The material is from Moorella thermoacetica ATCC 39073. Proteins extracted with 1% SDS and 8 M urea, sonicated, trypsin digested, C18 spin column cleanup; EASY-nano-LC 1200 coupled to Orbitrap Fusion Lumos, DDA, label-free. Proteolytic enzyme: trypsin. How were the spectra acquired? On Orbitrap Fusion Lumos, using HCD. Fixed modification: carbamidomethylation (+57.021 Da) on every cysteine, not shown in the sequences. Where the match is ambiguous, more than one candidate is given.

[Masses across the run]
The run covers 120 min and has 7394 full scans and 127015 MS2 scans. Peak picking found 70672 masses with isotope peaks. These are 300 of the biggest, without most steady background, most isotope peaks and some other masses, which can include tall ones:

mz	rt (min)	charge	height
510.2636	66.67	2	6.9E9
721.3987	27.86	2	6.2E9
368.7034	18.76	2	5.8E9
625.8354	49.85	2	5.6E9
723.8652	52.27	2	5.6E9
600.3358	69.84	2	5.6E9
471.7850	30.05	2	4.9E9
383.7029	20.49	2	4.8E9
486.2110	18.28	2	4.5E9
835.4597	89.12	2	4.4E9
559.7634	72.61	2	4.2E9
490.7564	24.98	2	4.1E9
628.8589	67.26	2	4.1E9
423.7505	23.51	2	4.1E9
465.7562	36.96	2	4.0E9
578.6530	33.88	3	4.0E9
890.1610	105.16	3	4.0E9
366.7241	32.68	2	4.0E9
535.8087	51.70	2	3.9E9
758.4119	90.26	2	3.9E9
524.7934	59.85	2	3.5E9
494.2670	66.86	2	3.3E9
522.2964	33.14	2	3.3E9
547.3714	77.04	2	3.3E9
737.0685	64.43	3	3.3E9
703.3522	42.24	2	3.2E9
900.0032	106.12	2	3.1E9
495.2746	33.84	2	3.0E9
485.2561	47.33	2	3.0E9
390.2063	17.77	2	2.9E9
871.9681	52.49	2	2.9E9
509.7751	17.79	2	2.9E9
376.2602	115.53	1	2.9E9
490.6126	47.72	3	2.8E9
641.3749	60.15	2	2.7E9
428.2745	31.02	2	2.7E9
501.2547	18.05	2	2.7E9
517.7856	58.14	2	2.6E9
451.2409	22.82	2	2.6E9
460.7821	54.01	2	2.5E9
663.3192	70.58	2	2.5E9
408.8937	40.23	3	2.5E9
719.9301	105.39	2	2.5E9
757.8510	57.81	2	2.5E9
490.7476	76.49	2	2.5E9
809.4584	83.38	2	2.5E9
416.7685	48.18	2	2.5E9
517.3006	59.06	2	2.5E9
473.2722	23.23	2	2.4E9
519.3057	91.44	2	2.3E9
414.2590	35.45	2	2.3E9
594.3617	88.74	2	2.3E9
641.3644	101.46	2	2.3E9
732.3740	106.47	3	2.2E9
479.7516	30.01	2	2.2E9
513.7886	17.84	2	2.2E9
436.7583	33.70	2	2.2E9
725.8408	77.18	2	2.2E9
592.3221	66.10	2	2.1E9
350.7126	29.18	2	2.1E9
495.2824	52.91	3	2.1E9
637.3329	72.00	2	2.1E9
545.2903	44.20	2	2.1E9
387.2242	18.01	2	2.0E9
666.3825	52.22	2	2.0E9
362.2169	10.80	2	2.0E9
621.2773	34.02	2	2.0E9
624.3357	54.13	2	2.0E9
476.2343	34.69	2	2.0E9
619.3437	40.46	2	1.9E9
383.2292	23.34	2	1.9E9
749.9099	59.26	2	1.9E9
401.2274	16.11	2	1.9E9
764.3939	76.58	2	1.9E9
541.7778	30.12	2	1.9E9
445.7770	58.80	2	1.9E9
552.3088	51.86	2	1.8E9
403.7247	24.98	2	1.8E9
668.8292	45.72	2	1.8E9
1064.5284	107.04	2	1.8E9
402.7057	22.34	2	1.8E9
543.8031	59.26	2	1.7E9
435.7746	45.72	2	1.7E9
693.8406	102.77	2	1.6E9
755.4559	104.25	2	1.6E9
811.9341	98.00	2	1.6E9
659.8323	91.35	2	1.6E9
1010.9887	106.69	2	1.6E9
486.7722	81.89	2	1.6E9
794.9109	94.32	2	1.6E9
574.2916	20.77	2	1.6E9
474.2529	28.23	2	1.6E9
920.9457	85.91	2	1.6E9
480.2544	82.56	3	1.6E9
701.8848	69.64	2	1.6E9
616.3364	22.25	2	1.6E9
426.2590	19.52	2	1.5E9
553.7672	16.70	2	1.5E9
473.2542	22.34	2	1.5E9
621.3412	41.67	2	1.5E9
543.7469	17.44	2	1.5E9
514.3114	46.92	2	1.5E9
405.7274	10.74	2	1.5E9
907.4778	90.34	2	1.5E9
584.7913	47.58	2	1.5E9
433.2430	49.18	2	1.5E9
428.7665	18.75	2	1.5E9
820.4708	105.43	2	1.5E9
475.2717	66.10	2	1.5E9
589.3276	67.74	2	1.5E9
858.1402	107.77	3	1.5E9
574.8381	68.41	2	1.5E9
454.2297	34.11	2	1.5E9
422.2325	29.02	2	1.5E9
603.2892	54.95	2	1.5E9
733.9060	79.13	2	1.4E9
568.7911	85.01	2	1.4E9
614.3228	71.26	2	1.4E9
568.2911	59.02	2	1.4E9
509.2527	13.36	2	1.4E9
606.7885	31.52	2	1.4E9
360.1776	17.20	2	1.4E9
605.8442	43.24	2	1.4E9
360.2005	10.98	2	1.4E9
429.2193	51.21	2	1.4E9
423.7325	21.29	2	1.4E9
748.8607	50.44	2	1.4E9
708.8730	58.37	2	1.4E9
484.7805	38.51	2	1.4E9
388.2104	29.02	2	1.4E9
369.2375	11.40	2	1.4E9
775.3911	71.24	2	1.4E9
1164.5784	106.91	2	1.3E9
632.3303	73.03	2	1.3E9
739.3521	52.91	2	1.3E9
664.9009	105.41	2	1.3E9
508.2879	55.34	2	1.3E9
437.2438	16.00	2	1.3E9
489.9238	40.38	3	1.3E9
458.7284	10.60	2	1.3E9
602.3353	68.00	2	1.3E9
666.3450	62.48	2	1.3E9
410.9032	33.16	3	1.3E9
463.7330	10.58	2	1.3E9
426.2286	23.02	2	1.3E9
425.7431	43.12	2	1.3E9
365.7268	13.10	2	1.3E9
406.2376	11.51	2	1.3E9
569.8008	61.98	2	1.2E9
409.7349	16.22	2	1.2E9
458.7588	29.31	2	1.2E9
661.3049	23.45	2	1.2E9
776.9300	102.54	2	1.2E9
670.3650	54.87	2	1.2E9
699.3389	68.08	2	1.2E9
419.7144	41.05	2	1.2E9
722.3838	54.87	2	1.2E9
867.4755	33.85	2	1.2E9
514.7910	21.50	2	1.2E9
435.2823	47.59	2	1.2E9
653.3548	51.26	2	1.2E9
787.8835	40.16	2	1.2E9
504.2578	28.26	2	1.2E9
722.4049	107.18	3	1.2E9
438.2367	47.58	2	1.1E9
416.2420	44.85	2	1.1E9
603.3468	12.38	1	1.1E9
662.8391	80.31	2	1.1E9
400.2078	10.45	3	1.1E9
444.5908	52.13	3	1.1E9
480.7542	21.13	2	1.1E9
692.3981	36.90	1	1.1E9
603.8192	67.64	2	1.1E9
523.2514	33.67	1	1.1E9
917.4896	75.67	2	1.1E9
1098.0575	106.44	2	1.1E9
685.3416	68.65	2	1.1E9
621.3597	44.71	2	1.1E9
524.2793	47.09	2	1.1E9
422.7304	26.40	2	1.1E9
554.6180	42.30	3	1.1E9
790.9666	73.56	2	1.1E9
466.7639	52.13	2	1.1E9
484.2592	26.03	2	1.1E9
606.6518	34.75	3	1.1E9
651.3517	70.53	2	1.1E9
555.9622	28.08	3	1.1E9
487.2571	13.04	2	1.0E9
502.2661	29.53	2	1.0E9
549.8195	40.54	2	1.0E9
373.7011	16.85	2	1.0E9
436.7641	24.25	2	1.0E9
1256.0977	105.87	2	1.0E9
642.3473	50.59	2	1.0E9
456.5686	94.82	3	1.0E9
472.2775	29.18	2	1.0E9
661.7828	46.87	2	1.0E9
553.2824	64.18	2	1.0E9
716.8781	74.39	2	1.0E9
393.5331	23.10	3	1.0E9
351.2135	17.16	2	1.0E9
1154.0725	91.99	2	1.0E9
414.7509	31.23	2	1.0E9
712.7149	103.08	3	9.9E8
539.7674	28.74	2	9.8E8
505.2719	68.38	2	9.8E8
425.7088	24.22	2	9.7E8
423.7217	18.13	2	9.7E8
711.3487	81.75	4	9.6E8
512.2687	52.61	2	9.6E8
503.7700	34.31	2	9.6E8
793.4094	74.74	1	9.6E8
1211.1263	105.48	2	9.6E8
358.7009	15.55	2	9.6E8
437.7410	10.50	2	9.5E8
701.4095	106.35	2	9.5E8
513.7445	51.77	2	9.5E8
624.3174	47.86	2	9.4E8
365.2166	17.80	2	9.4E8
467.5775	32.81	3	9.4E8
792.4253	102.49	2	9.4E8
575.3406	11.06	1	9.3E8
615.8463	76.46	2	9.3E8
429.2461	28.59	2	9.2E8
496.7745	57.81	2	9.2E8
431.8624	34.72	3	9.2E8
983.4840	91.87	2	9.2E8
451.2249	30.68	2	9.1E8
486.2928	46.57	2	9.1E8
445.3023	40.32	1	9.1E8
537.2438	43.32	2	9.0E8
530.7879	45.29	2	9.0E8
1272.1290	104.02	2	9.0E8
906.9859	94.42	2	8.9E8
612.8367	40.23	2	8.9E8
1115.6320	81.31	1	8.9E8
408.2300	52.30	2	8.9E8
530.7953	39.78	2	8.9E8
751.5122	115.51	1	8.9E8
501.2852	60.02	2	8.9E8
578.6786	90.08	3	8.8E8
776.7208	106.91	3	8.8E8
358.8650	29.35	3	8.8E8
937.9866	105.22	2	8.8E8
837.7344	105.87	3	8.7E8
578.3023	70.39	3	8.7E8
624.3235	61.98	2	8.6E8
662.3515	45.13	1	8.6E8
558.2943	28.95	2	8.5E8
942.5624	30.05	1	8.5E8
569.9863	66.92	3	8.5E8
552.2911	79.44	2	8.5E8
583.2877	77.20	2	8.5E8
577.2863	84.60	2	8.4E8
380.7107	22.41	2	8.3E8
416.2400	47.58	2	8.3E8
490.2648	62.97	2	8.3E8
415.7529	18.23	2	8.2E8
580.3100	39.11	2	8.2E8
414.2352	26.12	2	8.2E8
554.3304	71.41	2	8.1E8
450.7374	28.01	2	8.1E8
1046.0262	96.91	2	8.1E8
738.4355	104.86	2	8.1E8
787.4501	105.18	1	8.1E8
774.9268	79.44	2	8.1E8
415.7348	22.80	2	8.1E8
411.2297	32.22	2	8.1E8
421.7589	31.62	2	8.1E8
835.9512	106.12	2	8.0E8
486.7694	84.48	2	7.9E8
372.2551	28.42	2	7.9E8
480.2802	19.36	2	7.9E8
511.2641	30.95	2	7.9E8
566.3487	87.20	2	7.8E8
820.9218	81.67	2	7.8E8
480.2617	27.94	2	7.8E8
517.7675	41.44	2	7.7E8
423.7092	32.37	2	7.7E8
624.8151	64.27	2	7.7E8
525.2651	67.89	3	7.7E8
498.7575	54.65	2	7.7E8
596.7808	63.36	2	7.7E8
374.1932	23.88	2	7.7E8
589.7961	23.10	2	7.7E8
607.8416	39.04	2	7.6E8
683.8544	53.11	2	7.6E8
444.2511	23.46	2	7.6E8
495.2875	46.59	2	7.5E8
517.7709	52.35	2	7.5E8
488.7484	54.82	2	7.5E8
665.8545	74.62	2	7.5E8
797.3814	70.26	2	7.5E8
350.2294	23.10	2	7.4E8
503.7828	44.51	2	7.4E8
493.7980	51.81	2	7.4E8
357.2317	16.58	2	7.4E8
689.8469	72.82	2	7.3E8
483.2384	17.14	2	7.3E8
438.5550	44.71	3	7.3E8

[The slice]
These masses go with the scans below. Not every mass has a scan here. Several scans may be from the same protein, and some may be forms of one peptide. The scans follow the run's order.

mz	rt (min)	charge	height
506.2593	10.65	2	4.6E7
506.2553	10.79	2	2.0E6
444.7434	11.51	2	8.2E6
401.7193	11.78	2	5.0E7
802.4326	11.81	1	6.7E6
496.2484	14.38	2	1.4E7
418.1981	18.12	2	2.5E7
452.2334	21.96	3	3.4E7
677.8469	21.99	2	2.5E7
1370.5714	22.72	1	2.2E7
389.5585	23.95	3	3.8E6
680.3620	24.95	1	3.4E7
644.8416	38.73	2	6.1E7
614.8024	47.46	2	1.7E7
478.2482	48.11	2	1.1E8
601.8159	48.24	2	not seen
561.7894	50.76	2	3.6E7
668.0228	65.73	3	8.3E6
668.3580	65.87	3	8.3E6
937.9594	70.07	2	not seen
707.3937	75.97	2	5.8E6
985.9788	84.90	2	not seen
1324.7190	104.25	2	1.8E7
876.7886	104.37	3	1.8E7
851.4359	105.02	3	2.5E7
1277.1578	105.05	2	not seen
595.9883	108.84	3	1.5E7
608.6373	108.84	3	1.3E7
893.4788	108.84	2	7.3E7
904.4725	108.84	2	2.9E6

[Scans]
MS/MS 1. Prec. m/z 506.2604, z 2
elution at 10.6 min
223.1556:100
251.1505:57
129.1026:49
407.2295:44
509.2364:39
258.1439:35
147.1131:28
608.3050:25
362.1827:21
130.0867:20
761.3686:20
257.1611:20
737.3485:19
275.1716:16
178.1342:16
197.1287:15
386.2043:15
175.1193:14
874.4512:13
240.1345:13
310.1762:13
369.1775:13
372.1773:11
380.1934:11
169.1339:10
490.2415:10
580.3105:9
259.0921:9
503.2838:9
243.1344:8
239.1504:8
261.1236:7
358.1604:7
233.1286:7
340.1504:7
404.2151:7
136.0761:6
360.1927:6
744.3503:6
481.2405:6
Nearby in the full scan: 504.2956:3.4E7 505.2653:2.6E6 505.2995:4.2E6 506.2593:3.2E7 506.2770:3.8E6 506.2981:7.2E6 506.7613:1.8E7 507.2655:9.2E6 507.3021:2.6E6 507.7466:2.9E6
Peptide candidates: {"HIEEVEQK": "99%"}
From: RepA / Rep+ protein KID (Moth_1752, Q2RHN6)
Annotation:
223.1556 → a2
251.1505 → b2
129.1026 → y1-H2O
509.2364 → b4
258.1439 → y2-NH3
147.1131 → y1
608.3050 → b5
362.1827 → b3-H2O
130.0867 → y1-NH3
761.3686 → y6
257.1611 → y2-H2O
737.3485 → b6
275.1716 → y2
386.2043 → y3-H2O
874.4512 → y7
369.1775 → b6²⁺
372.1773 → int IEE
380.1934 → b3
580.3105 → a5
259.0921 → int EE
503.2838 → y4
243.1344 → int IE
358.1604 → int EEV
340.1504 → int EEV-H2O
404.2151 → y3
481.2405 → a4

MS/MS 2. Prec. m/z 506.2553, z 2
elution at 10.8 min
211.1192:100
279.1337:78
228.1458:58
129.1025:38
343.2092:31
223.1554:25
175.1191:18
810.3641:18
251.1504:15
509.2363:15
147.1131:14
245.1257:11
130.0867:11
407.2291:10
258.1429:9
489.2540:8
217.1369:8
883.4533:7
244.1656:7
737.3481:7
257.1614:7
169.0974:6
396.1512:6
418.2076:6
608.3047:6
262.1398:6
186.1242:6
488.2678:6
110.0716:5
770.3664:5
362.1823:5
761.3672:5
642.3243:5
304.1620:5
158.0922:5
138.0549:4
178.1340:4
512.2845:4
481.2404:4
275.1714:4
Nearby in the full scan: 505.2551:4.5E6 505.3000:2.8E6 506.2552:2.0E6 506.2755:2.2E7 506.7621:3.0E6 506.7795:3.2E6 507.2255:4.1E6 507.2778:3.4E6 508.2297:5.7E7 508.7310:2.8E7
The same precursor as scan 1 and at about the same time. Recurring here: that scan's b2, b4, b5, b6, y1, y2 and y6.
Peptide candidates: {"HIEEVEQK": "90%"}
From: RepA / Rep+ protein KID (Moth_1752, Q2RHN6)
Annotation:
129.1025 → y1-H2O
223.1554 → a2
251.1504 → b2
509.2363 → b4
147.1131 → y1
130.0867 → y1-NH3
258.1429 → y2-NH3
737.3481 → b6
257.1614 → y2-H2O
608.3047 → b5
110.0716 → imm. H
362.1823 → b3-H2O
761.3672 → y6
481.2404 → a4
275.1714 → y2

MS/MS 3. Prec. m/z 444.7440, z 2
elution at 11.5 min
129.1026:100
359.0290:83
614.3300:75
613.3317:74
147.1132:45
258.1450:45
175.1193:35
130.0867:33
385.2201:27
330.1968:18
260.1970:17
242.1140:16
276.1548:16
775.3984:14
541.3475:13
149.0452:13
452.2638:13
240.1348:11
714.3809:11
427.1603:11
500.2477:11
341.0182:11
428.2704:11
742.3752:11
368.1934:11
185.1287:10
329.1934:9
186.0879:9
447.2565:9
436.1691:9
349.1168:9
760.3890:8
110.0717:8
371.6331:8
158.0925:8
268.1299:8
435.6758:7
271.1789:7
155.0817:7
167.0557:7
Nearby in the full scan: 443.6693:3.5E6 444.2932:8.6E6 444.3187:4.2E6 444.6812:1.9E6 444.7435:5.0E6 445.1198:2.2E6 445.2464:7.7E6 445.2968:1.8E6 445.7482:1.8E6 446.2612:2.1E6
Peptide candidates: {"IDRLDEK": "99%"}
From: RepA / Rep+ protein KID (Moth_1752, Q2RHN6)
Annotation:
129.1026 → y1-H2O
613.3317 → b5
147.1132 → y1
258.1450 → y2-H2O
130.0867 → y1-NH3
385.2201 → b3
276.1548 → y2
775.3984 → y6
714.3809 → a6
500.2477 → int DRLD
742.3752 → b6
368.1934 → b3-NH3

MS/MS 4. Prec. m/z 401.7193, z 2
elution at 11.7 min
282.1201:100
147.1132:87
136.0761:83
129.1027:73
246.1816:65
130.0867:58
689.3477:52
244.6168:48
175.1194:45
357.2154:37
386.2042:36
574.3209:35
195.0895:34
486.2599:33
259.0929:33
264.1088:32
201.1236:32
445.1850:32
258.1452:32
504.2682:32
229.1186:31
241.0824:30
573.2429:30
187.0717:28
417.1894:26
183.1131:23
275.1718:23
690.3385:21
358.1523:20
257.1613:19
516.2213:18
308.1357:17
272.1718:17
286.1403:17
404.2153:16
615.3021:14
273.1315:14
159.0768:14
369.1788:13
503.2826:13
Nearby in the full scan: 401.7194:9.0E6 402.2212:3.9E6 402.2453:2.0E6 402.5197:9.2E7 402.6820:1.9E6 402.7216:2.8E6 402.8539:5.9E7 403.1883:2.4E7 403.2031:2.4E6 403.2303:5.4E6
Peptide candidates: {"IDAVEQK": "99%"}
From: RepA / Rep+ protein KID (Moth_1752, Q2RHN6)
Annotation:
147.1132 → y1
129.1027 → y1-H2O
130.0867 → y1-NH3
689.3477 → y6
386.2042 → y3-H2O
574.3209 → y5
486.2599 → y4-NH3
201.1236 → a2
258.1452 → y2-NH3
229.1186 → b2
275.1718 → y2
257.1613 → y2-H2O
286.1403 → int DAV
404.2153 → y3
503.2826 → y4
Another precursor seems to contribute: SGHYAGEEEVK/3 at m/z 402.52, with y2 246.1816, b3 282.1201, b4 445.1850, y4 504.2682, b5 516.2213, b6 573.2429

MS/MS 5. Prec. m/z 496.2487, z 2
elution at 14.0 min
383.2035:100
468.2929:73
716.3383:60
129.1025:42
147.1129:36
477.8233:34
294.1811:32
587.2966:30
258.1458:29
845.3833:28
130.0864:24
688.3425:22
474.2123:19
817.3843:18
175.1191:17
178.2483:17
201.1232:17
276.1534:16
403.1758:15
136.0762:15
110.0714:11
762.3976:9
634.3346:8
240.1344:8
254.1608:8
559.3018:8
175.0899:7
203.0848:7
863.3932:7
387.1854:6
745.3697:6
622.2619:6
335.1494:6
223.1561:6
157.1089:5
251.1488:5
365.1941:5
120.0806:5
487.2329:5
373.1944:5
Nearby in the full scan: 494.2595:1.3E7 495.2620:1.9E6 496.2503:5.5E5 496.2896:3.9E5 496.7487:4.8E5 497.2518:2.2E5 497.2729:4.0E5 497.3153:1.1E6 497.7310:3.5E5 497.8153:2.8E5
Peptide candidates: {"RMDALEEK": "99%"}
From: RepA / Rep+ protein KID (Moth_1752, Q2RHN6)
Annotation:
716.3383 → b6
129.1025 → y1-H2O
147.1129 → y1
587.2966 → b5
258.1458 → y2-H2O
845.3833 → b7
130.0864 → y1-NH3
688.3425 → a6
474.2123 → b4
817.3843 → a7
276.1534 → y2
403.1758 → b3
559.3018 → a5
387.1854 → y3-H2O

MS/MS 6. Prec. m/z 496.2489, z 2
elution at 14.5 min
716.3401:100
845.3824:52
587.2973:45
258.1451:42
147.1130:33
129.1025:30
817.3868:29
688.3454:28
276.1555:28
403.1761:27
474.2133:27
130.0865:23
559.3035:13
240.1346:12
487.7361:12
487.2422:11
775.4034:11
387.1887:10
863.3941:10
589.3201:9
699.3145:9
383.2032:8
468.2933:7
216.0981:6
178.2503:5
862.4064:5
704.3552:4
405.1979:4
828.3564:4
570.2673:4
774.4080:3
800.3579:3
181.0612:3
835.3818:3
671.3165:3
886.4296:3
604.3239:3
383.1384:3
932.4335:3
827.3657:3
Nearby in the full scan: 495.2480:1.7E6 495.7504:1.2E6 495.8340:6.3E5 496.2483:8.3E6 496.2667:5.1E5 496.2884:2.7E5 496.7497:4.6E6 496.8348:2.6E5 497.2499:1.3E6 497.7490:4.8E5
The same precursor as scan 5 and at about the same time. The peaks in common include that scan's b3, b4, b5, b6, b7, y1 and y2.
Peptide candidates: {"RMDALEEK": "99%"}
From: RepA / Rep+ protein KID (Moth_1752, Q2RHN6)
Annotation:
716.3401 → b6
845.3824 → b7
587.2973 → b5
258.1451 → y2-H2O
147.1130 → y1
129.1025 → y1-H2O
817.3868 → a7
688.3454 → a6
276.1555 → y2
403.1761 → b3
474.2133 → b4
130.0865 → y1-NH3
559.3035 → a5
487.7361 → p-NH3²⁺
487.2422 → p-H2O²⁺
387.1887 → y3-H2O
589.3201 → y5
699.3145 → b6-NH3
405.1979 → y3
828.3564 → b7-NH3
570.2673 → b5-NH3
835.3818 → y7
827.3657 → b7-H2O

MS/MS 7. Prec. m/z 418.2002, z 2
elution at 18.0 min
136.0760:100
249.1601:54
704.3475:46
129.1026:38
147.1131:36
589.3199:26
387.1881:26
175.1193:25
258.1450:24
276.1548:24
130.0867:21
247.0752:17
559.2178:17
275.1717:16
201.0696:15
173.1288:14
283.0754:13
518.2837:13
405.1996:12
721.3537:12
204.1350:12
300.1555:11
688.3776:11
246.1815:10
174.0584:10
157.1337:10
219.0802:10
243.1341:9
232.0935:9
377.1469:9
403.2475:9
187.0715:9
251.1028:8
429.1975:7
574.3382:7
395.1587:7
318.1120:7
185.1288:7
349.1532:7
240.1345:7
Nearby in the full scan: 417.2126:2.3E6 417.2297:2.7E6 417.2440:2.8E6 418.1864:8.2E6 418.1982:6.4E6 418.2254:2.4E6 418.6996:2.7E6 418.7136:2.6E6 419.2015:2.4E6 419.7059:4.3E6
Relative to scan 5, this peptide measures about 156.10 Da lighter. Recurring here: scan 5's y1 and y2. Shifted by that mass: scan 5's b3 to 247.0752 (b2 here), b4 to 318.1120 (b3 here).
Peptide candidates: {"MDALEEK": "90%"}
From: RepA / Rep+ protein KID (Moth_1752, Q2RHN6)
Annotation:
704.3475 → y6
129.1026 → y1-H2O
147.1131 → y1
589.3199 → y5
387.1881 → y3-H2O
258.1450 → y2-H2O
276.1548 → y2
130.0867 → y1-NH3
247.0752 → b2
518.2837 → y4
405.1996 → y3
300.1555 → int DAL
219.0802 → a2
429.1975 → int DALE
318.1120 → b3

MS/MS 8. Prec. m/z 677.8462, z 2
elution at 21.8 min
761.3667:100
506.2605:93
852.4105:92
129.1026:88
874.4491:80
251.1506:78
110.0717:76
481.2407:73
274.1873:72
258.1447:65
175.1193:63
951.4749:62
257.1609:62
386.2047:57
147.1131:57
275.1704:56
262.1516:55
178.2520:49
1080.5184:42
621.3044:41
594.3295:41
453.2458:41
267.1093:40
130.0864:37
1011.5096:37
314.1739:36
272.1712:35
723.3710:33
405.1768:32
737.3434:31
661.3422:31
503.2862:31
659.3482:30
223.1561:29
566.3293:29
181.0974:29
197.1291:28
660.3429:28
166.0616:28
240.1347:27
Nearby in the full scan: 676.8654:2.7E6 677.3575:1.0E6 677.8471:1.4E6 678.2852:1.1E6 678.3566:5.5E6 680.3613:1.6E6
Compared with scan 1, the neutral mass is about 343.17 Da heavier. Shared peaks include scan 1's y1, y2, y4, y6 and y7. Shifted by that mass: scan 1's b2 to 594.3295 (b5 here), b3 to 723.3710 (b6 here), b4 to 852.4105 (b7 here), b5 to 951.4749 (b8 here), b6 to 1080.5184 (b9 here).
Peptide candidates: {"LTEHIEEVEQK": "99%"}
From: RepA / Rep+ protein KID (Moth_1752, Q2RHN6)
Annotation:
761.3667 → y6
506.2605 → y8²⁺
852.4105 → b7
129.1026 → y1-H2O
874.4491 → y7
251.1506 → int HI
110.0717 → imm. H
481.2407 → b4
258.1447 → y2-NH3
951.4749 → b8
257.1609 → y2-H2O
386.2047 → y3-H2O
147.1131 → y1
275.1704 → y2
1080.5184 → b9
621.3044 → y10²⁺
594.3295 → b5
453.2458 → a4
267.1093 → int EH
130.0864 → y1-NH3
1011.5096 → y8
723.3710 → b6
503.2862 → y4
223.1561 → int HI-CO
566.3293 → a5
197.1291 → b2-H2O

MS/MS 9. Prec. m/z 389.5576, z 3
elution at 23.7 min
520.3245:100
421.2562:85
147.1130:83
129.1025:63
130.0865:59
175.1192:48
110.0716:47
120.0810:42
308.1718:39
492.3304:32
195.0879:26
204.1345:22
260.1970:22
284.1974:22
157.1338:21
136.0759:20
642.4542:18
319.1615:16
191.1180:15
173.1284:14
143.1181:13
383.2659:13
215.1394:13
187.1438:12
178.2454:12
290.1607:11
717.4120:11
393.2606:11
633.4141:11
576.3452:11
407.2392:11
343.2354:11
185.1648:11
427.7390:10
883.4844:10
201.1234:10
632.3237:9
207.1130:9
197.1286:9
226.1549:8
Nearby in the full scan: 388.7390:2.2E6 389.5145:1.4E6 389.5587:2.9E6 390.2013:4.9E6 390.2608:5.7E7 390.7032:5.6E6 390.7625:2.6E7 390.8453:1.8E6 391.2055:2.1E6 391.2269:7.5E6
Peptide candidates: {"LPTHVEISAAK selected as M+1": "60%", "anything else": "40%"}
From: mRNA interferase (Moth_2165, Q2RGI5), if the peptide is right
Annotation:
147.1130 → y1
129.1025 → y1-H2O
130.0865 → y1-NH3
110.0716 → imm. H
284.1974 → a3
717.4120 → y7
427.7390 → y8²⁺
201.1234 → y2-NH3

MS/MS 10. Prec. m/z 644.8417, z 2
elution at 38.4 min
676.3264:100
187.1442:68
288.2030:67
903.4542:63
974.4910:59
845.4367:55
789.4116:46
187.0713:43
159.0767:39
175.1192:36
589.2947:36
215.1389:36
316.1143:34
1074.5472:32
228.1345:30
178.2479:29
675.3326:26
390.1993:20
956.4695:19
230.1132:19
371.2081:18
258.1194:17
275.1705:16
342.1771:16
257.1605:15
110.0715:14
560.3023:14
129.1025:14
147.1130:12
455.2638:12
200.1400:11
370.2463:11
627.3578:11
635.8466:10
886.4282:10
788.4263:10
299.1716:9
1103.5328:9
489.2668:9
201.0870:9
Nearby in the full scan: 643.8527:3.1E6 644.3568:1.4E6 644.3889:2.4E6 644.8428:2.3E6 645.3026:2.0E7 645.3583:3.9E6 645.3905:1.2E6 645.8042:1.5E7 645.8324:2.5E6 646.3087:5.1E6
Peptide candidates: {"TLTQGIDAVDQK": "99%"}
From: RepA / Rep+ protein KID (Moth_1752, Q2RHN6)
Annotation:
187.1442 → a2
845.4367 → y8
215.1389 → b2
1074.5472 → y10
675.3326 → y6
390.1993 → y3
956.4695 → y9-NH3
275.1705 → y2
257.1605 → y2-H2O
560.3023 → y5
129.1025 → y1-H2O
147.1130 → y1
299.1716 → int QGI
489.2668 → y4
Another precursor seems to contribute: DAEANLSGEDIR/2 at m/z 645.30, with y1 175.1192, b2 187.0713, y2 288.2030, b3 316.1143, y5 589.2947, y6 676.3264, y7 789.4116, y8 903.4542, y9 974.4910, y10 1103.5328

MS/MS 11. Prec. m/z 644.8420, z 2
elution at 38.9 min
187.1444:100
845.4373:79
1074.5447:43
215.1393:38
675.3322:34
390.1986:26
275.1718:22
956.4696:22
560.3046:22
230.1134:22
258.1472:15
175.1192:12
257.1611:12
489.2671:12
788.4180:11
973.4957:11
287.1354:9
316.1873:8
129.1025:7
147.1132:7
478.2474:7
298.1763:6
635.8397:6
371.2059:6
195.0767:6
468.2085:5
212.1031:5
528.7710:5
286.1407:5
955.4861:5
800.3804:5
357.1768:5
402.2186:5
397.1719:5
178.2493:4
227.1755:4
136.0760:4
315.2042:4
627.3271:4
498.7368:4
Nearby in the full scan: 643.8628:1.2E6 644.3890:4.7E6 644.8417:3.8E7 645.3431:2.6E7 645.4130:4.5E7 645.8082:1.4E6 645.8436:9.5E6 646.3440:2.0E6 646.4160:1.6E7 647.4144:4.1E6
The same precursor as scan 10 and at about the same time. Recurring here: that scan's y1, y2, y3, y4, y5, y6, y8 and y10.
Peptide candidates: {"TLTQGIDAVDQK": "99%"}
From: RepA / Rep+ protein KID (Moth_1752, Q2RHN6)
Annotation:
187.1444 → a2
845.4373 → y8
1074.5447 → y10
215.1393 → b2
675.3322 → y6
390.1986 → y3
275.1718 → y2
956.4696 → y9-NH3
560.3046 → y5
230.1134 → int TQ
258.1472 → y2-NH3
257.1611 → y2-H2O
489.2671 → y4
788.4180 → y7
973.4957 → y9
287.1354 → int TQG
316.1873 → b3
129.1025 → y1-H2O
147.1132 → y1
478.2474 → y9-H2O²⁺
298.1763 → b3-H2O
635.8397 → p-H2O²⁺
212.1031 → int TQ-H2O
528.7710 → y10-H2O²⁺
286.1407 → int GID
955.4861 → y9-H2O
357.1768 → int GIDA

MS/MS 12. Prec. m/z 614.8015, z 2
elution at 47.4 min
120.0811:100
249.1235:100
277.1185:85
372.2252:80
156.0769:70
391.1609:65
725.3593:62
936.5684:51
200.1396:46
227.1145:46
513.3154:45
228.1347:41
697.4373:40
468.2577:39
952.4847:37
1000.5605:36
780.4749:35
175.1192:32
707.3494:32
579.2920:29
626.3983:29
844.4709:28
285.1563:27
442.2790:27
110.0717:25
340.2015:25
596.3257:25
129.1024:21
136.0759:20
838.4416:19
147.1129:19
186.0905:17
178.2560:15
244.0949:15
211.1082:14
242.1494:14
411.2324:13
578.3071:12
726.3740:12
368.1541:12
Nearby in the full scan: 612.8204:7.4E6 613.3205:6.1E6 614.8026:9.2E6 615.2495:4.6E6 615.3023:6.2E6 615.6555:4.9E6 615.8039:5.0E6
Peptide candidates: {"FENIEQGALAH": "99%"}
From: DUF1858 domain-containing protein (Moth_2496, Q2RFL1)
Annotation:
120.0811 → imm. F
249.1235 → a2
277.1185 → b2
156.0769 → y1
391.1609 → b3
725.3593 → y7
200.1396 → int NI-CO
227.1145 → y2
228.1347 → int NI
468.2577 → y5
952.4847 → y9
707.3494 → y7-H2O
579.2920 → y6-NH3
110.0717 → imm. H
340.2015 → y3
838.4416 → y8
244.0949 → int EN
242.1494 → int GAL
411.2324 → y4

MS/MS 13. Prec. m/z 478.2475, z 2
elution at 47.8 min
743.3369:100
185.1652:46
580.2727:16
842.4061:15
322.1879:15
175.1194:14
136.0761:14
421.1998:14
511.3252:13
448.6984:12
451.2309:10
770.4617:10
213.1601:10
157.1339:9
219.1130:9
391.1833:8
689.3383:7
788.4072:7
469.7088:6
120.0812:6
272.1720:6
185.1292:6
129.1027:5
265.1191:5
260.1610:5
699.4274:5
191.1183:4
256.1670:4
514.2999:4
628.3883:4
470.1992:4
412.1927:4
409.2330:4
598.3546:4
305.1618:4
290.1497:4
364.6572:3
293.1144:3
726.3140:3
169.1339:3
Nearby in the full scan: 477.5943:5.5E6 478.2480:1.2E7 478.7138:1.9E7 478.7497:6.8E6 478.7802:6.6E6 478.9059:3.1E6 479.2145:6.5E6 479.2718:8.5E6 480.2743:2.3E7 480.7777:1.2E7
Peptide candidates: {"LVYEEFR": "99%"}
From: PTS system IIA component, Fru family (Moth_0014, Q2RMI5)
Annotation:
743.3369 → y5
185.1652 → a2
580.2727 → y4
842.4061 → y6
322.1879 → y2
175.1194 → y1
136.0761 → imm. Y
451.2309 → y3
213.1601 → b2
120.0812 → imm. F
265.1191 → int YE-CO
305.1618 → y2-NH3
293.1144 → int YE
726.3140 → y5-NH3

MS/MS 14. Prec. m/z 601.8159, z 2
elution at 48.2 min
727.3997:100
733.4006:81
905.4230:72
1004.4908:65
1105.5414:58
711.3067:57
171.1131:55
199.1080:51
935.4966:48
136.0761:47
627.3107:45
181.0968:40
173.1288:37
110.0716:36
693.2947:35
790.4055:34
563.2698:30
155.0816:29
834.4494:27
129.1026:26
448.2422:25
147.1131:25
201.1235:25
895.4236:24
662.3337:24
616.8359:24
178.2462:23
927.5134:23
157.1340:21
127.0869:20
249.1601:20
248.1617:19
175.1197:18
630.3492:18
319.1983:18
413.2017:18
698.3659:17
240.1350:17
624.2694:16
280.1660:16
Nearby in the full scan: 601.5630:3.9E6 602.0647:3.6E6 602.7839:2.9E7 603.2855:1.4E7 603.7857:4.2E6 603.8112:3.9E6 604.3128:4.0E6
Peptide candidates: unidentified
Seems to contain ions of: AGVHSGDSIAIYPAHSLPPGVTEK/4 at m/z 601.56, with y1 147.1131, b7 624.2694, y6 630.3492, b8 711.3067, y7 727.3997, b10 895.4236, y9 927.5134

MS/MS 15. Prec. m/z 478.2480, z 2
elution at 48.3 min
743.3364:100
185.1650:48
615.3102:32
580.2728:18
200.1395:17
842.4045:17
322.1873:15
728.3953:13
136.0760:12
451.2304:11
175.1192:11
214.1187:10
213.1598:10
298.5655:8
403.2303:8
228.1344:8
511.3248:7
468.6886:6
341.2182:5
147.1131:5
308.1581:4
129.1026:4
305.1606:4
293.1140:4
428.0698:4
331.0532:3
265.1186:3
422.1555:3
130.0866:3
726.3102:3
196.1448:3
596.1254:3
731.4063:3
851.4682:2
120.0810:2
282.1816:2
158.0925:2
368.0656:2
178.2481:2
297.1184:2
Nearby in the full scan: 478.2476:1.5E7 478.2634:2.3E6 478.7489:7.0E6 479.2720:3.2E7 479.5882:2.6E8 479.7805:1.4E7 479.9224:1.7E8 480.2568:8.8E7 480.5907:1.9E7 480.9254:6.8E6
The same precursor as scan 13 and at about the same time. Shared peaks include scan 13's b2, y1, y2, y3, y4, y5 and y6.
Peptide candidates: {"LVYEEFR": "99%"}
From: PTS system IIA component, Fru family (Moth_0014, Q2RMI5)
Annotation:
743.3364 → y5
185.1650 → a2
580.2728 → y4
842.4045 → y6
322.1873 → y2
136.0760 → imm. Y
451.2304 → y3
175.1192 → y1
213.1598 → b2
305.1606 → y2-NH3
293.1140 → int YE
265.1186 → int YE-CO
422.1555 → int YEE
726.3102 → y5-NH3
120.0810 → imm. F
158.0925 → y1-NH3

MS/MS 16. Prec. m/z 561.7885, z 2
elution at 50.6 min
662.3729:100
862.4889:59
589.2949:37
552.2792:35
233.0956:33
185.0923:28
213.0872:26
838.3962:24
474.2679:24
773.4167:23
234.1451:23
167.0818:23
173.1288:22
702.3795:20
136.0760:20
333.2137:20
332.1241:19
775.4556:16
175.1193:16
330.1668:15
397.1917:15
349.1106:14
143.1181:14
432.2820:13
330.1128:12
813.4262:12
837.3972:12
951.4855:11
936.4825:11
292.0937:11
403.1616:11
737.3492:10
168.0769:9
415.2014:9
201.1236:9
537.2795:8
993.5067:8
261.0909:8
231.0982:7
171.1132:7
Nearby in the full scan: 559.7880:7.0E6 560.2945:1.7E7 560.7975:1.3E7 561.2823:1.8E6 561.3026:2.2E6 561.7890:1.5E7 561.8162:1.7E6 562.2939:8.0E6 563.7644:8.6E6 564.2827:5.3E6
Peptide candidates: {"EMSITEVVSK": "95%"}
From: DUF1858 domain-containing protein (Moth_2496, Q2RFL1)
Annotation:
662.3729 → y6
862.4889 → y8
233.0956 → a2
234.1451 → y2
333.2137 → y3
775.4556 → y7
330.1668 → int TEV
432.2820 → y4
330.1128 → b3-H2O
261.0909 → b2

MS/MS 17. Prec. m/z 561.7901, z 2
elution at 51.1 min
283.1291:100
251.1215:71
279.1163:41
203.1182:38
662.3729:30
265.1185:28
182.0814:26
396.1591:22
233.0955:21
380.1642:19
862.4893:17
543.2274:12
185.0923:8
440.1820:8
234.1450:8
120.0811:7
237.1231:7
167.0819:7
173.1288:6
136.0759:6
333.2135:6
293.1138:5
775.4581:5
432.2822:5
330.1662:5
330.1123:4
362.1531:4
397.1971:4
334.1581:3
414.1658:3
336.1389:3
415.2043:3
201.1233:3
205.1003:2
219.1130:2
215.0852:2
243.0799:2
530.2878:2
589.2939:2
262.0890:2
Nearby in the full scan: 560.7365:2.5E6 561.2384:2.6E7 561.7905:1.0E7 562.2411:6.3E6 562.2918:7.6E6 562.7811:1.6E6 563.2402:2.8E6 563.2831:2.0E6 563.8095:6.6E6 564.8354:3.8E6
Same precursor as scan 16 and at about the same time. Recurring here: that scan's y2, y3, y4, y6, y7 and y8.
Peptide candidates: {"EMSITEVVSK": "99%"}
From: DUF1858 domain-containing protein (Moth_2496, Q2RFL1)
Annotation:
662.3729 → y6
233.0955 → a2
862.4893 → y8
234.1450 → y2
333.2135 → y3
775.4581 → y7
432.2822 → y4
330.1123 → b3-H2O
243.0799 → b2-H2O

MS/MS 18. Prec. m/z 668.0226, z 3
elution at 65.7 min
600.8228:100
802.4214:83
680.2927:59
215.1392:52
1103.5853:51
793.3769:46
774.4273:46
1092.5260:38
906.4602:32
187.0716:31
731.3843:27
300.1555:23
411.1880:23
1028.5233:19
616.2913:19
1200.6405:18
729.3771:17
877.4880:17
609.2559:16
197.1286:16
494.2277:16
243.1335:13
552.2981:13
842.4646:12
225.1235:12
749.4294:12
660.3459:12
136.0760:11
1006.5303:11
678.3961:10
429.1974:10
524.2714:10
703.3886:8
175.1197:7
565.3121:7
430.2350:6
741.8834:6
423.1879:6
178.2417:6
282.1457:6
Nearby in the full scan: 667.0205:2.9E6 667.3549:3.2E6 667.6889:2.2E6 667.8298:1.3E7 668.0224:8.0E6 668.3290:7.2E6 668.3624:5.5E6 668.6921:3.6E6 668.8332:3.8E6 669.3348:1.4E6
Peptide candidates: {"RPSFTAAAPPEQALNLYR": "99%"}
From: D-aminoacyl-tRNA deacylase (dtd, Q2RHV8)
Annotation:
600.8228 → y10²⁺
802.4214 → b8
1103.5853 → y9
774.4273 → a8
731.3843 → b7
1200.6405 → y10
877.4880 → y7
552.2981 → y9²⁺
749.4294 → y6
660.3459 → b6
136.0760 → imm. Y
1006.5303 → y8
678.3961 → y5
703.3886 → a7
175.1197 → y1
565.3121 → y4
Another precursor seems to contribute: EIGELIADAM[Oxidation]EK/2 at m/z 667.82, with b2 243.1335, b3 300.1555, y3 423.1879, b4 429.1974, y4 494.2277, y5 609.2559, y6 680.2927, y7 793.3769, y8 906.4602, y10 1092.5260

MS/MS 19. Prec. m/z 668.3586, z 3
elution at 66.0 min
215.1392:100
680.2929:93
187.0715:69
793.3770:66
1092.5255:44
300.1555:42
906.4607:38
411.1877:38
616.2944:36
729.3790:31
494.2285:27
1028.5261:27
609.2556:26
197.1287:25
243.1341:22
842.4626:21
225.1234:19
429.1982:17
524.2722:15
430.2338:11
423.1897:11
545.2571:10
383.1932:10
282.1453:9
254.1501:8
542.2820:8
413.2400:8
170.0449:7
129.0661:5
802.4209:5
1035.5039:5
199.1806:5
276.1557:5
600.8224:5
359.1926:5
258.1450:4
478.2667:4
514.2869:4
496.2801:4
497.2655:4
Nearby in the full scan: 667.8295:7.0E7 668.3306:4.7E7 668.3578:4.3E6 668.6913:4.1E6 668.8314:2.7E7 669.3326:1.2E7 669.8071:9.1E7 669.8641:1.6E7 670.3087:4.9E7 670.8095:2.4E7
Peptide candidates: {"RPSFTAAAPPEQALNLYR selected as M+1": "30%", "ATGLALEEINALKKQM[Oxidation]EQ": "10%", "anything else": "60%"}
More than one sequence is compatible with the scan.
From: D-aminoacyl-tRNA deacylase (dtd, Q2RHV8), if the peptide is right
Annotation (first sequence):
802.4209 → b8
600.8224 → y10²⁺

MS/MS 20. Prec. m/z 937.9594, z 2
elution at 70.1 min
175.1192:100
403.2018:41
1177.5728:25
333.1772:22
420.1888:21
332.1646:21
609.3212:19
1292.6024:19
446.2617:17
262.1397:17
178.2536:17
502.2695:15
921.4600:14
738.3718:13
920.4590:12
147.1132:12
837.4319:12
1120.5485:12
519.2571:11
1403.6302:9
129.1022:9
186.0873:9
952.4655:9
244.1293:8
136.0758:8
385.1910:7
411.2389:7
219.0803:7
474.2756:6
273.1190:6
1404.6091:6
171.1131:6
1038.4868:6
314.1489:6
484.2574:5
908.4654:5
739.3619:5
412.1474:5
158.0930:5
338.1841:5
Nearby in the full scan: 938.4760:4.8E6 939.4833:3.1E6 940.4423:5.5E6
Peptide candidates: {"LGVGQQDGPADVEYLADK": "99%"}
From: D-aminoacyl-tRNA deacylase (dtd, Q2RHV8)
Annotation:
1177.5728 → y11
333.1772 → y3
609.3212 → y5
1292.6024 → y12
446.2617 → y4
262.1397 → y2
738.3718 → y6
147.1132 → y1
837.4319 → y7
1120.5485 → y10
1403.6302 → y13-NH3
129.1022 → y1-H2O
952.4655 → y8
244.1293 → y2-H2O
136.0758 → imm. Y
171.1131 → b2
1038.4868 → b11
314.1489 → int GQQ

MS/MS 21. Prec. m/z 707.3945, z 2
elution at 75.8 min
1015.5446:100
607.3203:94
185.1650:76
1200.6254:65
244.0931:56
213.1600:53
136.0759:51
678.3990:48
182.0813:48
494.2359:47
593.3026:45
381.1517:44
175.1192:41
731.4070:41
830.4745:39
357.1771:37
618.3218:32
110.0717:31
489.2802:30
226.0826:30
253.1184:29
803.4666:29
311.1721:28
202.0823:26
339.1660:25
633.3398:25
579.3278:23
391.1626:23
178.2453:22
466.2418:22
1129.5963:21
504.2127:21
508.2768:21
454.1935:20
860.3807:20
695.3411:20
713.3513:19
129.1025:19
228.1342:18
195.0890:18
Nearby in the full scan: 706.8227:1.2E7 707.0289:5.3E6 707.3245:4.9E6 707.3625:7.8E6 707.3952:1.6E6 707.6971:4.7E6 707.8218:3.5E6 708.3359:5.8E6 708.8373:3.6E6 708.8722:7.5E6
Peptide candidates: no peptide assigned

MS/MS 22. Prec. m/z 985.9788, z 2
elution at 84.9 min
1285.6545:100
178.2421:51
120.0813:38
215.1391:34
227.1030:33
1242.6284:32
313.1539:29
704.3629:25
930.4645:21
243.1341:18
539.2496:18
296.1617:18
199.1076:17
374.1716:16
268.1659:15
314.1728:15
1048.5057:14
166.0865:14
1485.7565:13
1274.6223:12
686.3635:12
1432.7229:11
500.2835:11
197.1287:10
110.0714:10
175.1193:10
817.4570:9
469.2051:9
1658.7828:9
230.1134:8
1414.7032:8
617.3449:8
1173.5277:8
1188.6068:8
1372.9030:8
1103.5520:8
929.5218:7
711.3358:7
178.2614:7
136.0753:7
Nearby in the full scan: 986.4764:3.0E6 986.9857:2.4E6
Peptide candidates: {"EIAATNEPPHTLASPEFF": "90%"}
From: RepA / Rep+ protein KID (Moth_1752, Q2RHN6)
Annotation:
120.0813 → imm. F
215.1391 → a2
227.1030 → int EP
1242.6284 → y11
313.1539 → y2
243.1341 → b2
539.2496 → y4
296.1617 → b3-H2O
199.1076 → int EP-CO
374.1716 → int PEF
314.1728 → b3
1048.5057 → y9
166.0865 → y1
1274.6223 → b12
1432.7229 → b14
110.0714 → imm. H
1658.7828 → b16
1414.7032 → b14-H2O
617.3449 → int PPHTLA
711.3358 → b7-H2O

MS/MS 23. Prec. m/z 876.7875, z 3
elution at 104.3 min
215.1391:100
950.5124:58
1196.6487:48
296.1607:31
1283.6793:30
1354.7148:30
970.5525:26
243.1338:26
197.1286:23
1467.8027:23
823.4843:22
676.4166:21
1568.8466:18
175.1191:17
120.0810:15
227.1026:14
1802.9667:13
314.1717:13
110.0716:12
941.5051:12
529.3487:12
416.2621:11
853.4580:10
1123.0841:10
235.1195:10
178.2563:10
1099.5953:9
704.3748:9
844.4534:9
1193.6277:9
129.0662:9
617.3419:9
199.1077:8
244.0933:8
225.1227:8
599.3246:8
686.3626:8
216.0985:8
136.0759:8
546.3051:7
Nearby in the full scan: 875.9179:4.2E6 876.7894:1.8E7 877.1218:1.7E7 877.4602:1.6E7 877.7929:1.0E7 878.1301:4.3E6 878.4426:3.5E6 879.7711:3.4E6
Relative to scan 22, this peptide measures about 657.40 Da heavier. Shared peaks include that scan's b2 and b3. Shifted by that mass: that scan's y1 to 823.4843 (y6 here), y2 to 970.5525 (y7 here), y4 to 1196.6487 (y9 here).
Peptide candidates: {"EIAATNEPPHTLASPEFFFLLQR": "99%"}
From: RepA / Rep+ protein KID (Moth_1752, Q2RHN6)
Annotation:
215.1391 → a2
950.5124 → y16²⁺
1196.6487 → y9
296.1607 → b3-H2O
1283.6793 → y10
1354.7148 → y11
970.5525 → y7
243.1338 → b2
1467.8027 → y12
823.4843 → y6
676.4166 → y5
1568.8466 → y13
175.1191 → y1
120.0810 → imm. F
227.1026 → int EP
1802.9667 → y15
314.1717 → b3
110.0716 → imm. H
941.5051 → y16-H2O²⁺
529.3487 → y4
416.2621 → y3
853.4580 → y14²⁺
235.1195 → int PH
1099.5953 → y8
844.4534 → y14-H2O²⁺
617.3419 → int PPHTLA
199.1077 → int EP-CO
244.0933 → int NE
225.1227 → b2-H2O
216.0985 → int TN
546.3051 → int PPHTL

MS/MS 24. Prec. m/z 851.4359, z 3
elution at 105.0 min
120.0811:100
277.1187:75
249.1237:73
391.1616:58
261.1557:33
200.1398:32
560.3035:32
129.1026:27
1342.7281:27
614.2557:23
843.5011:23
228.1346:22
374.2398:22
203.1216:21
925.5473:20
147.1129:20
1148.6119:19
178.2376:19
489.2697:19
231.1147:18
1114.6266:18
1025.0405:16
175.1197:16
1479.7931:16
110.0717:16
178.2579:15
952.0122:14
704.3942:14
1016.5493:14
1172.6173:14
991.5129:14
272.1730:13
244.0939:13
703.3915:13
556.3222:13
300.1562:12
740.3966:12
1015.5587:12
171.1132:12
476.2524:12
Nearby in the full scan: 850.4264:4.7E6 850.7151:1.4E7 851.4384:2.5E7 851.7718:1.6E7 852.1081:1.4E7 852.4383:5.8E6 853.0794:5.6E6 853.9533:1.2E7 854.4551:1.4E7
Compared with scan 12, the neutral mass is about 1323.70 Da heavier. Recurring here: that scan's b2 and b3. Moved by the same mass: scan 12's y1 to 1479.7931 (y14 here).
Peptide candidates: {"FENIEQGALAHGIDVDGLIADLNK": "99%"}
From: DUF1858 domain-containing protein (Moth_2496, Q2RFL1)
Annotation:
120.0811 → imm. F
277.1187 → b2
249.1237 → a2
391.1616 → b3
261.1557 → y2
200.1398 → int NI-CO
560.3035 → y5
129.1026 → y1-H2O
1342.7281 → y13
843.5011 → y8
228.1346 → int NI
374.2398 → y3
147.1129 → y1
489.2697 → y4
1025.0405 → y20²⁺
1479.7931 → y14
110.0717 → imm. H
952.0122 → y19-NH3²⁺
1172.6173 → y11
244.0939 → int EN
300.1562 → int IAD
740.3966 → y14²⁺
171.1132 → int GI

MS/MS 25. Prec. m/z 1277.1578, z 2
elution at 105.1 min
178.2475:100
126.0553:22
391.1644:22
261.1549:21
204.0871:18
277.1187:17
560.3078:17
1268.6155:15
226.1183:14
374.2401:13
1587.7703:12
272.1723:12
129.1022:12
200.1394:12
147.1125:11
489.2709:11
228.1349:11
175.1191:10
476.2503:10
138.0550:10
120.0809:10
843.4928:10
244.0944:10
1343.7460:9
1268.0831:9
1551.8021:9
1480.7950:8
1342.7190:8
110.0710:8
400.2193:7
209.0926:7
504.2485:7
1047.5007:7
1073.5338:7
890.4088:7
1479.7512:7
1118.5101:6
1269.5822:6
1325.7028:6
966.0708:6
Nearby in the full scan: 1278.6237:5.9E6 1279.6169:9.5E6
Peptide candidates: {"FENIEQGALAHGIDVDGLIADLNK selected as M+1": "90%"}
From: DUF1858 domain-containing protein (Moth_2496, Q2RFL1)
Annotation:
391.1644 → b3
261.1549 → y2
277.1187 → b2
560.3078 → y5
374.2401 → y3
129.1022 → y1-H2O
147.1125 → y1
489.2709 → y4
476.2503 → a4
120.0809 → imm. F
843.4928 → y8
1342.7190 → y13
110.0710 → imm. H
504.2485 → b4
1073.5338 → b10
1479.7512 → y14
1325.7028 → y13-NH3

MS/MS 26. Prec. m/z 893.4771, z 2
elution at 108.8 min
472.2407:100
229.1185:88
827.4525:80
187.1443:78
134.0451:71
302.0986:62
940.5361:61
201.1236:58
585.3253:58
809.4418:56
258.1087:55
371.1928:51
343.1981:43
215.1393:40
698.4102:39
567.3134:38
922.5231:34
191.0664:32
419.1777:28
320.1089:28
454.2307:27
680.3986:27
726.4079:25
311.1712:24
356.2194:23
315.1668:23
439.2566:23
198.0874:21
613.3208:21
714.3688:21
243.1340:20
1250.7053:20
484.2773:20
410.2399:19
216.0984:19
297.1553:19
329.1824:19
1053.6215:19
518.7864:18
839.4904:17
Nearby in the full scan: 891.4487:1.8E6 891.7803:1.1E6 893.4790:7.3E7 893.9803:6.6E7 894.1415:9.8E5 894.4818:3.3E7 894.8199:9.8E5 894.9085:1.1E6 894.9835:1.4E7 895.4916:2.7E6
Peptide candidates: {"TIQEILEILNTVVEGD": "99%"}
From: PTS system IIA component, Fru family (Moth_0014, Q2RMI5)
Annotation:
472.2407 → b4
229.1185 → int VE
827.4525 → b7
187.1443 → a2
134.0451 → y1
302.0986 → y3-H2O
940.5361 → b8
201.1236 → int TV
585.3253 → b5
809.4418 → b7-H2O
258.1087 → int QE
371.1928 → int IQE
343.1981 → b3
215.1393 → b2
698.4102 → b6
567.3134 → b5-H2O
922.5231 → b8-H2O
191.0664 → y2
419.1777 → y4
320.1089 → y3
454.2307 → b4-H2O
680.3986 → b6-H2O
311.1712 → int LNT-H2O
356.2194 → int EIL
315.1668 → int NTV
198.0874 → int NT-H2O
243.1340 → int EI
1250.7053 → b11-H2O
484.2773 → int IQEI
216.0984 → int NT
297.1553 → int NTV-H2O
329.1824 → int LNT
1053.6215 → b9

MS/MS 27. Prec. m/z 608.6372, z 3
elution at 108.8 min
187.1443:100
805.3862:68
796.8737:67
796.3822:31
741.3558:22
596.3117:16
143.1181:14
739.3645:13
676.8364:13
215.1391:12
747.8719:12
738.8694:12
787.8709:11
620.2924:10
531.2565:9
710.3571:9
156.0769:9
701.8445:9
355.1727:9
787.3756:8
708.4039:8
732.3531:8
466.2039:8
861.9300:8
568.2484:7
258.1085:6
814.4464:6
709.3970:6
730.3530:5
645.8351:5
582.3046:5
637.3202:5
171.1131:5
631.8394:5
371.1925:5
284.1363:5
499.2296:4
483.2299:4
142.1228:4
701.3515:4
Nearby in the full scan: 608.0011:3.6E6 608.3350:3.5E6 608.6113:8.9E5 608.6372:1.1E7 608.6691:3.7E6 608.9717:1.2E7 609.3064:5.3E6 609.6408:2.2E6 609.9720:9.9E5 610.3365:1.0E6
Peptide candidates: not identified

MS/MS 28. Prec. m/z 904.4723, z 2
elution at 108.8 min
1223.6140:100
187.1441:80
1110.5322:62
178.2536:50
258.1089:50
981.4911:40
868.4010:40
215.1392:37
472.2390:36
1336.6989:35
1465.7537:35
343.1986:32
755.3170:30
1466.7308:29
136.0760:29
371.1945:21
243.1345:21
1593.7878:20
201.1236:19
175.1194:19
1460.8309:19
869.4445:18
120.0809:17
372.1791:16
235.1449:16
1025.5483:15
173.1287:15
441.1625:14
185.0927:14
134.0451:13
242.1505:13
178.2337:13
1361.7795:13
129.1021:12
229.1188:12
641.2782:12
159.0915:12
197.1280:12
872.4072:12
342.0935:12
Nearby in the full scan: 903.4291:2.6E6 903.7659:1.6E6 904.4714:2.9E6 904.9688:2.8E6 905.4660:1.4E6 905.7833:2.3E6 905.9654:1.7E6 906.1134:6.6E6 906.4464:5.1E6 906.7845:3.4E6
Relative to scan 26, the neutral mass is about 21.99 Da heavier. Recurring here: scan 26's b2, b3, b4 and y1. Moved by the same mass: that scan's y3 to 342.0935, y4 to 441.1625.
Peptide candidates: {"TIQEILEILNTVVEGD and a sodium ion in place of a proton (+21.982 Da), position not fixed by the fragments": "90%"}
From: PTS system IIA component, Fru family (Moth_0014, Q2RMI5)
Annotation:
1223.6140 → y11
187.1441 → a2
1110.5322 → y10
258.1089 → int QE
981.4911 → y9
868.4010 → y8
215.1392 → b2
472.2390 → b4
1336.6989 → y12
1465.7537 → y13
343.1986 → b3
755.3170 → y7
371.1945 → int IQE
243.1345 → int EI
1593.7878 → y14
201.1236 → int TV
173.1287 → int TV-CO
441.1625 → y4
134.0451 → y1
242.1505 → int IQ
641.2782 → y6
197.1280 → b2-H2O
342.0935 → y3

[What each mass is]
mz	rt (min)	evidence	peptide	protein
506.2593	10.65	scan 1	HIEEVEQK	RepA / Rep+ protein KID (Q2RHN6)
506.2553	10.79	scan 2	HIEEVEQK	RepA / Rep+ protein KID (Q2RHN6)
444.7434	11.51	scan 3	IDRLDEK	RepA / Rep+ protein KID (Q2RHN6)
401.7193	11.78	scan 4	IDAVEQK	RepA / Rep+ protein KID (Q2RHN6)
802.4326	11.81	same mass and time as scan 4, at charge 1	IDAVEQK	RepA / Rep+ protein KID (Q2RHN6)
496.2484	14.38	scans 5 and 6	RMDALEEK	RepA / Rep+ protein KID (Q2RHN6)
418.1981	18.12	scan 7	MDALEEK	RepA / Rep+ protein KID (Q2RHN6)
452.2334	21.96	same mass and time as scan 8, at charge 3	LTEHIEEVEQK	RepA / Rep+ protein KID (Q2RHN6)
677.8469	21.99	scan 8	LTEHIEEVEQK	RepA / Rep+ protein KID (Q2RHN6)
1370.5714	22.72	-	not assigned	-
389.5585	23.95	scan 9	LPTHVEISAAK selected as M+1 (uncertain)	mRNA interferase (Q2RGI5), if the peptide is right
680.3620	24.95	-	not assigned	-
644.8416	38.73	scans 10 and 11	TLTQGIDAVDQK	RepA / Rep+ protein KID (Q2RHN6)
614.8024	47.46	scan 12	FENIEQGALAH	DUF1858 domain-containing protein (Q2RFL1)
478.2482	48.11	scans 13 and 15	LVYEEFR	PTS system IIA component, Fru family (Q2RMI5)
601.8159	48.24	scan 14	not assigned	-
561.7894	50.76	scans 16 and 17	EMSITEVVSK	DUF1858 domain-containing protein (Q2RFL1)
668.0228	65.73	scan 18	RPSFTAAAPPEQALNLYR	dtd
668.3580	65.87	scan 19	RPSFTAAAPPEQALNLYR selected as M+1 (only a guess)	dtd, if the peptide is right
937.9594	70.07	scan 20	LGVGQQDGPADVEYLADK	dtd
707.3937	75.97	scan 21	not assigned	-
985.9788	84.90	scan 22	EIAATNEPPHTLASPEFF	RepA / Rep+ protein KID (Q2RHN6)
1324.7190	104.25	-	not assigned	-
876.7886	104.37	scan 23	EIAATNEPPHTLASPEFFFLLQR	RepA / Rep+ protein KID (Q2RHN6)
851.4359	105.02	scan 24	FENIEQGALAHGIDVDGLIADLNK	DUF1858 domain-containing protein (Q2RFL1)
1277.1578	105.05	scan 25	FENIEQGALAHGIDVDGLIADLNK selected as M+1	DUF1858 domain-containing protein (Q2RFL1)
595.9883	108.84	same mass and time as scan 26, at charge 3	TIQEILEILNTVVEGD	PTS system IIA component, Fru family (Q2RMI5)
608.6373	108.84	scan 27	not assigned	-
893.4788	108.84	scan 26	TIQEILEILNTVVEGD	PTS system IIA component, Fru family (Q2RMI5)
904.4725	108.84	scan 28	TIQEILEILNTVVEGD with a sodium ion in place of a proton (+21.982 Da); the site is not settled	PTS system IIA component, Fru family (Q2RMI5)

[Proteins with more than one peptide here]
- Scans 1, 2, 3, 4, 5, 6, 7, 8, 10, 11, 22 and 23: 9 peptides of RepA / Rep+ protein KID (Moth_1752, Q2RHN6). These scans cover residues 8-37, 64-70, 85-92, 104-114, 125-136 and 140-147 of its 187 residues.
- Scans 12, 16, 17, 24 and 25: 3 peptides of DUF1858 domain-containing protein (Moth_2496, Q2RFL1). These scans cover residues 7-16 and 39-62 of its 68 residues.
- Scans 13, 15, 26 and 28: 2 peptides of PTS system IIA component, Fru family (Moth_0014, Q2RMI5). These scans cover residues 125-131 and 139-154 of its 154 residues.
- Scans 18 and 20: 2 peptides of D-aminoacyl-tRNA deacylase (dtd, Q2RHV8). These scans cover residues 31-48 and 90-107 of its 149 residues. Scan 19 may belong here too.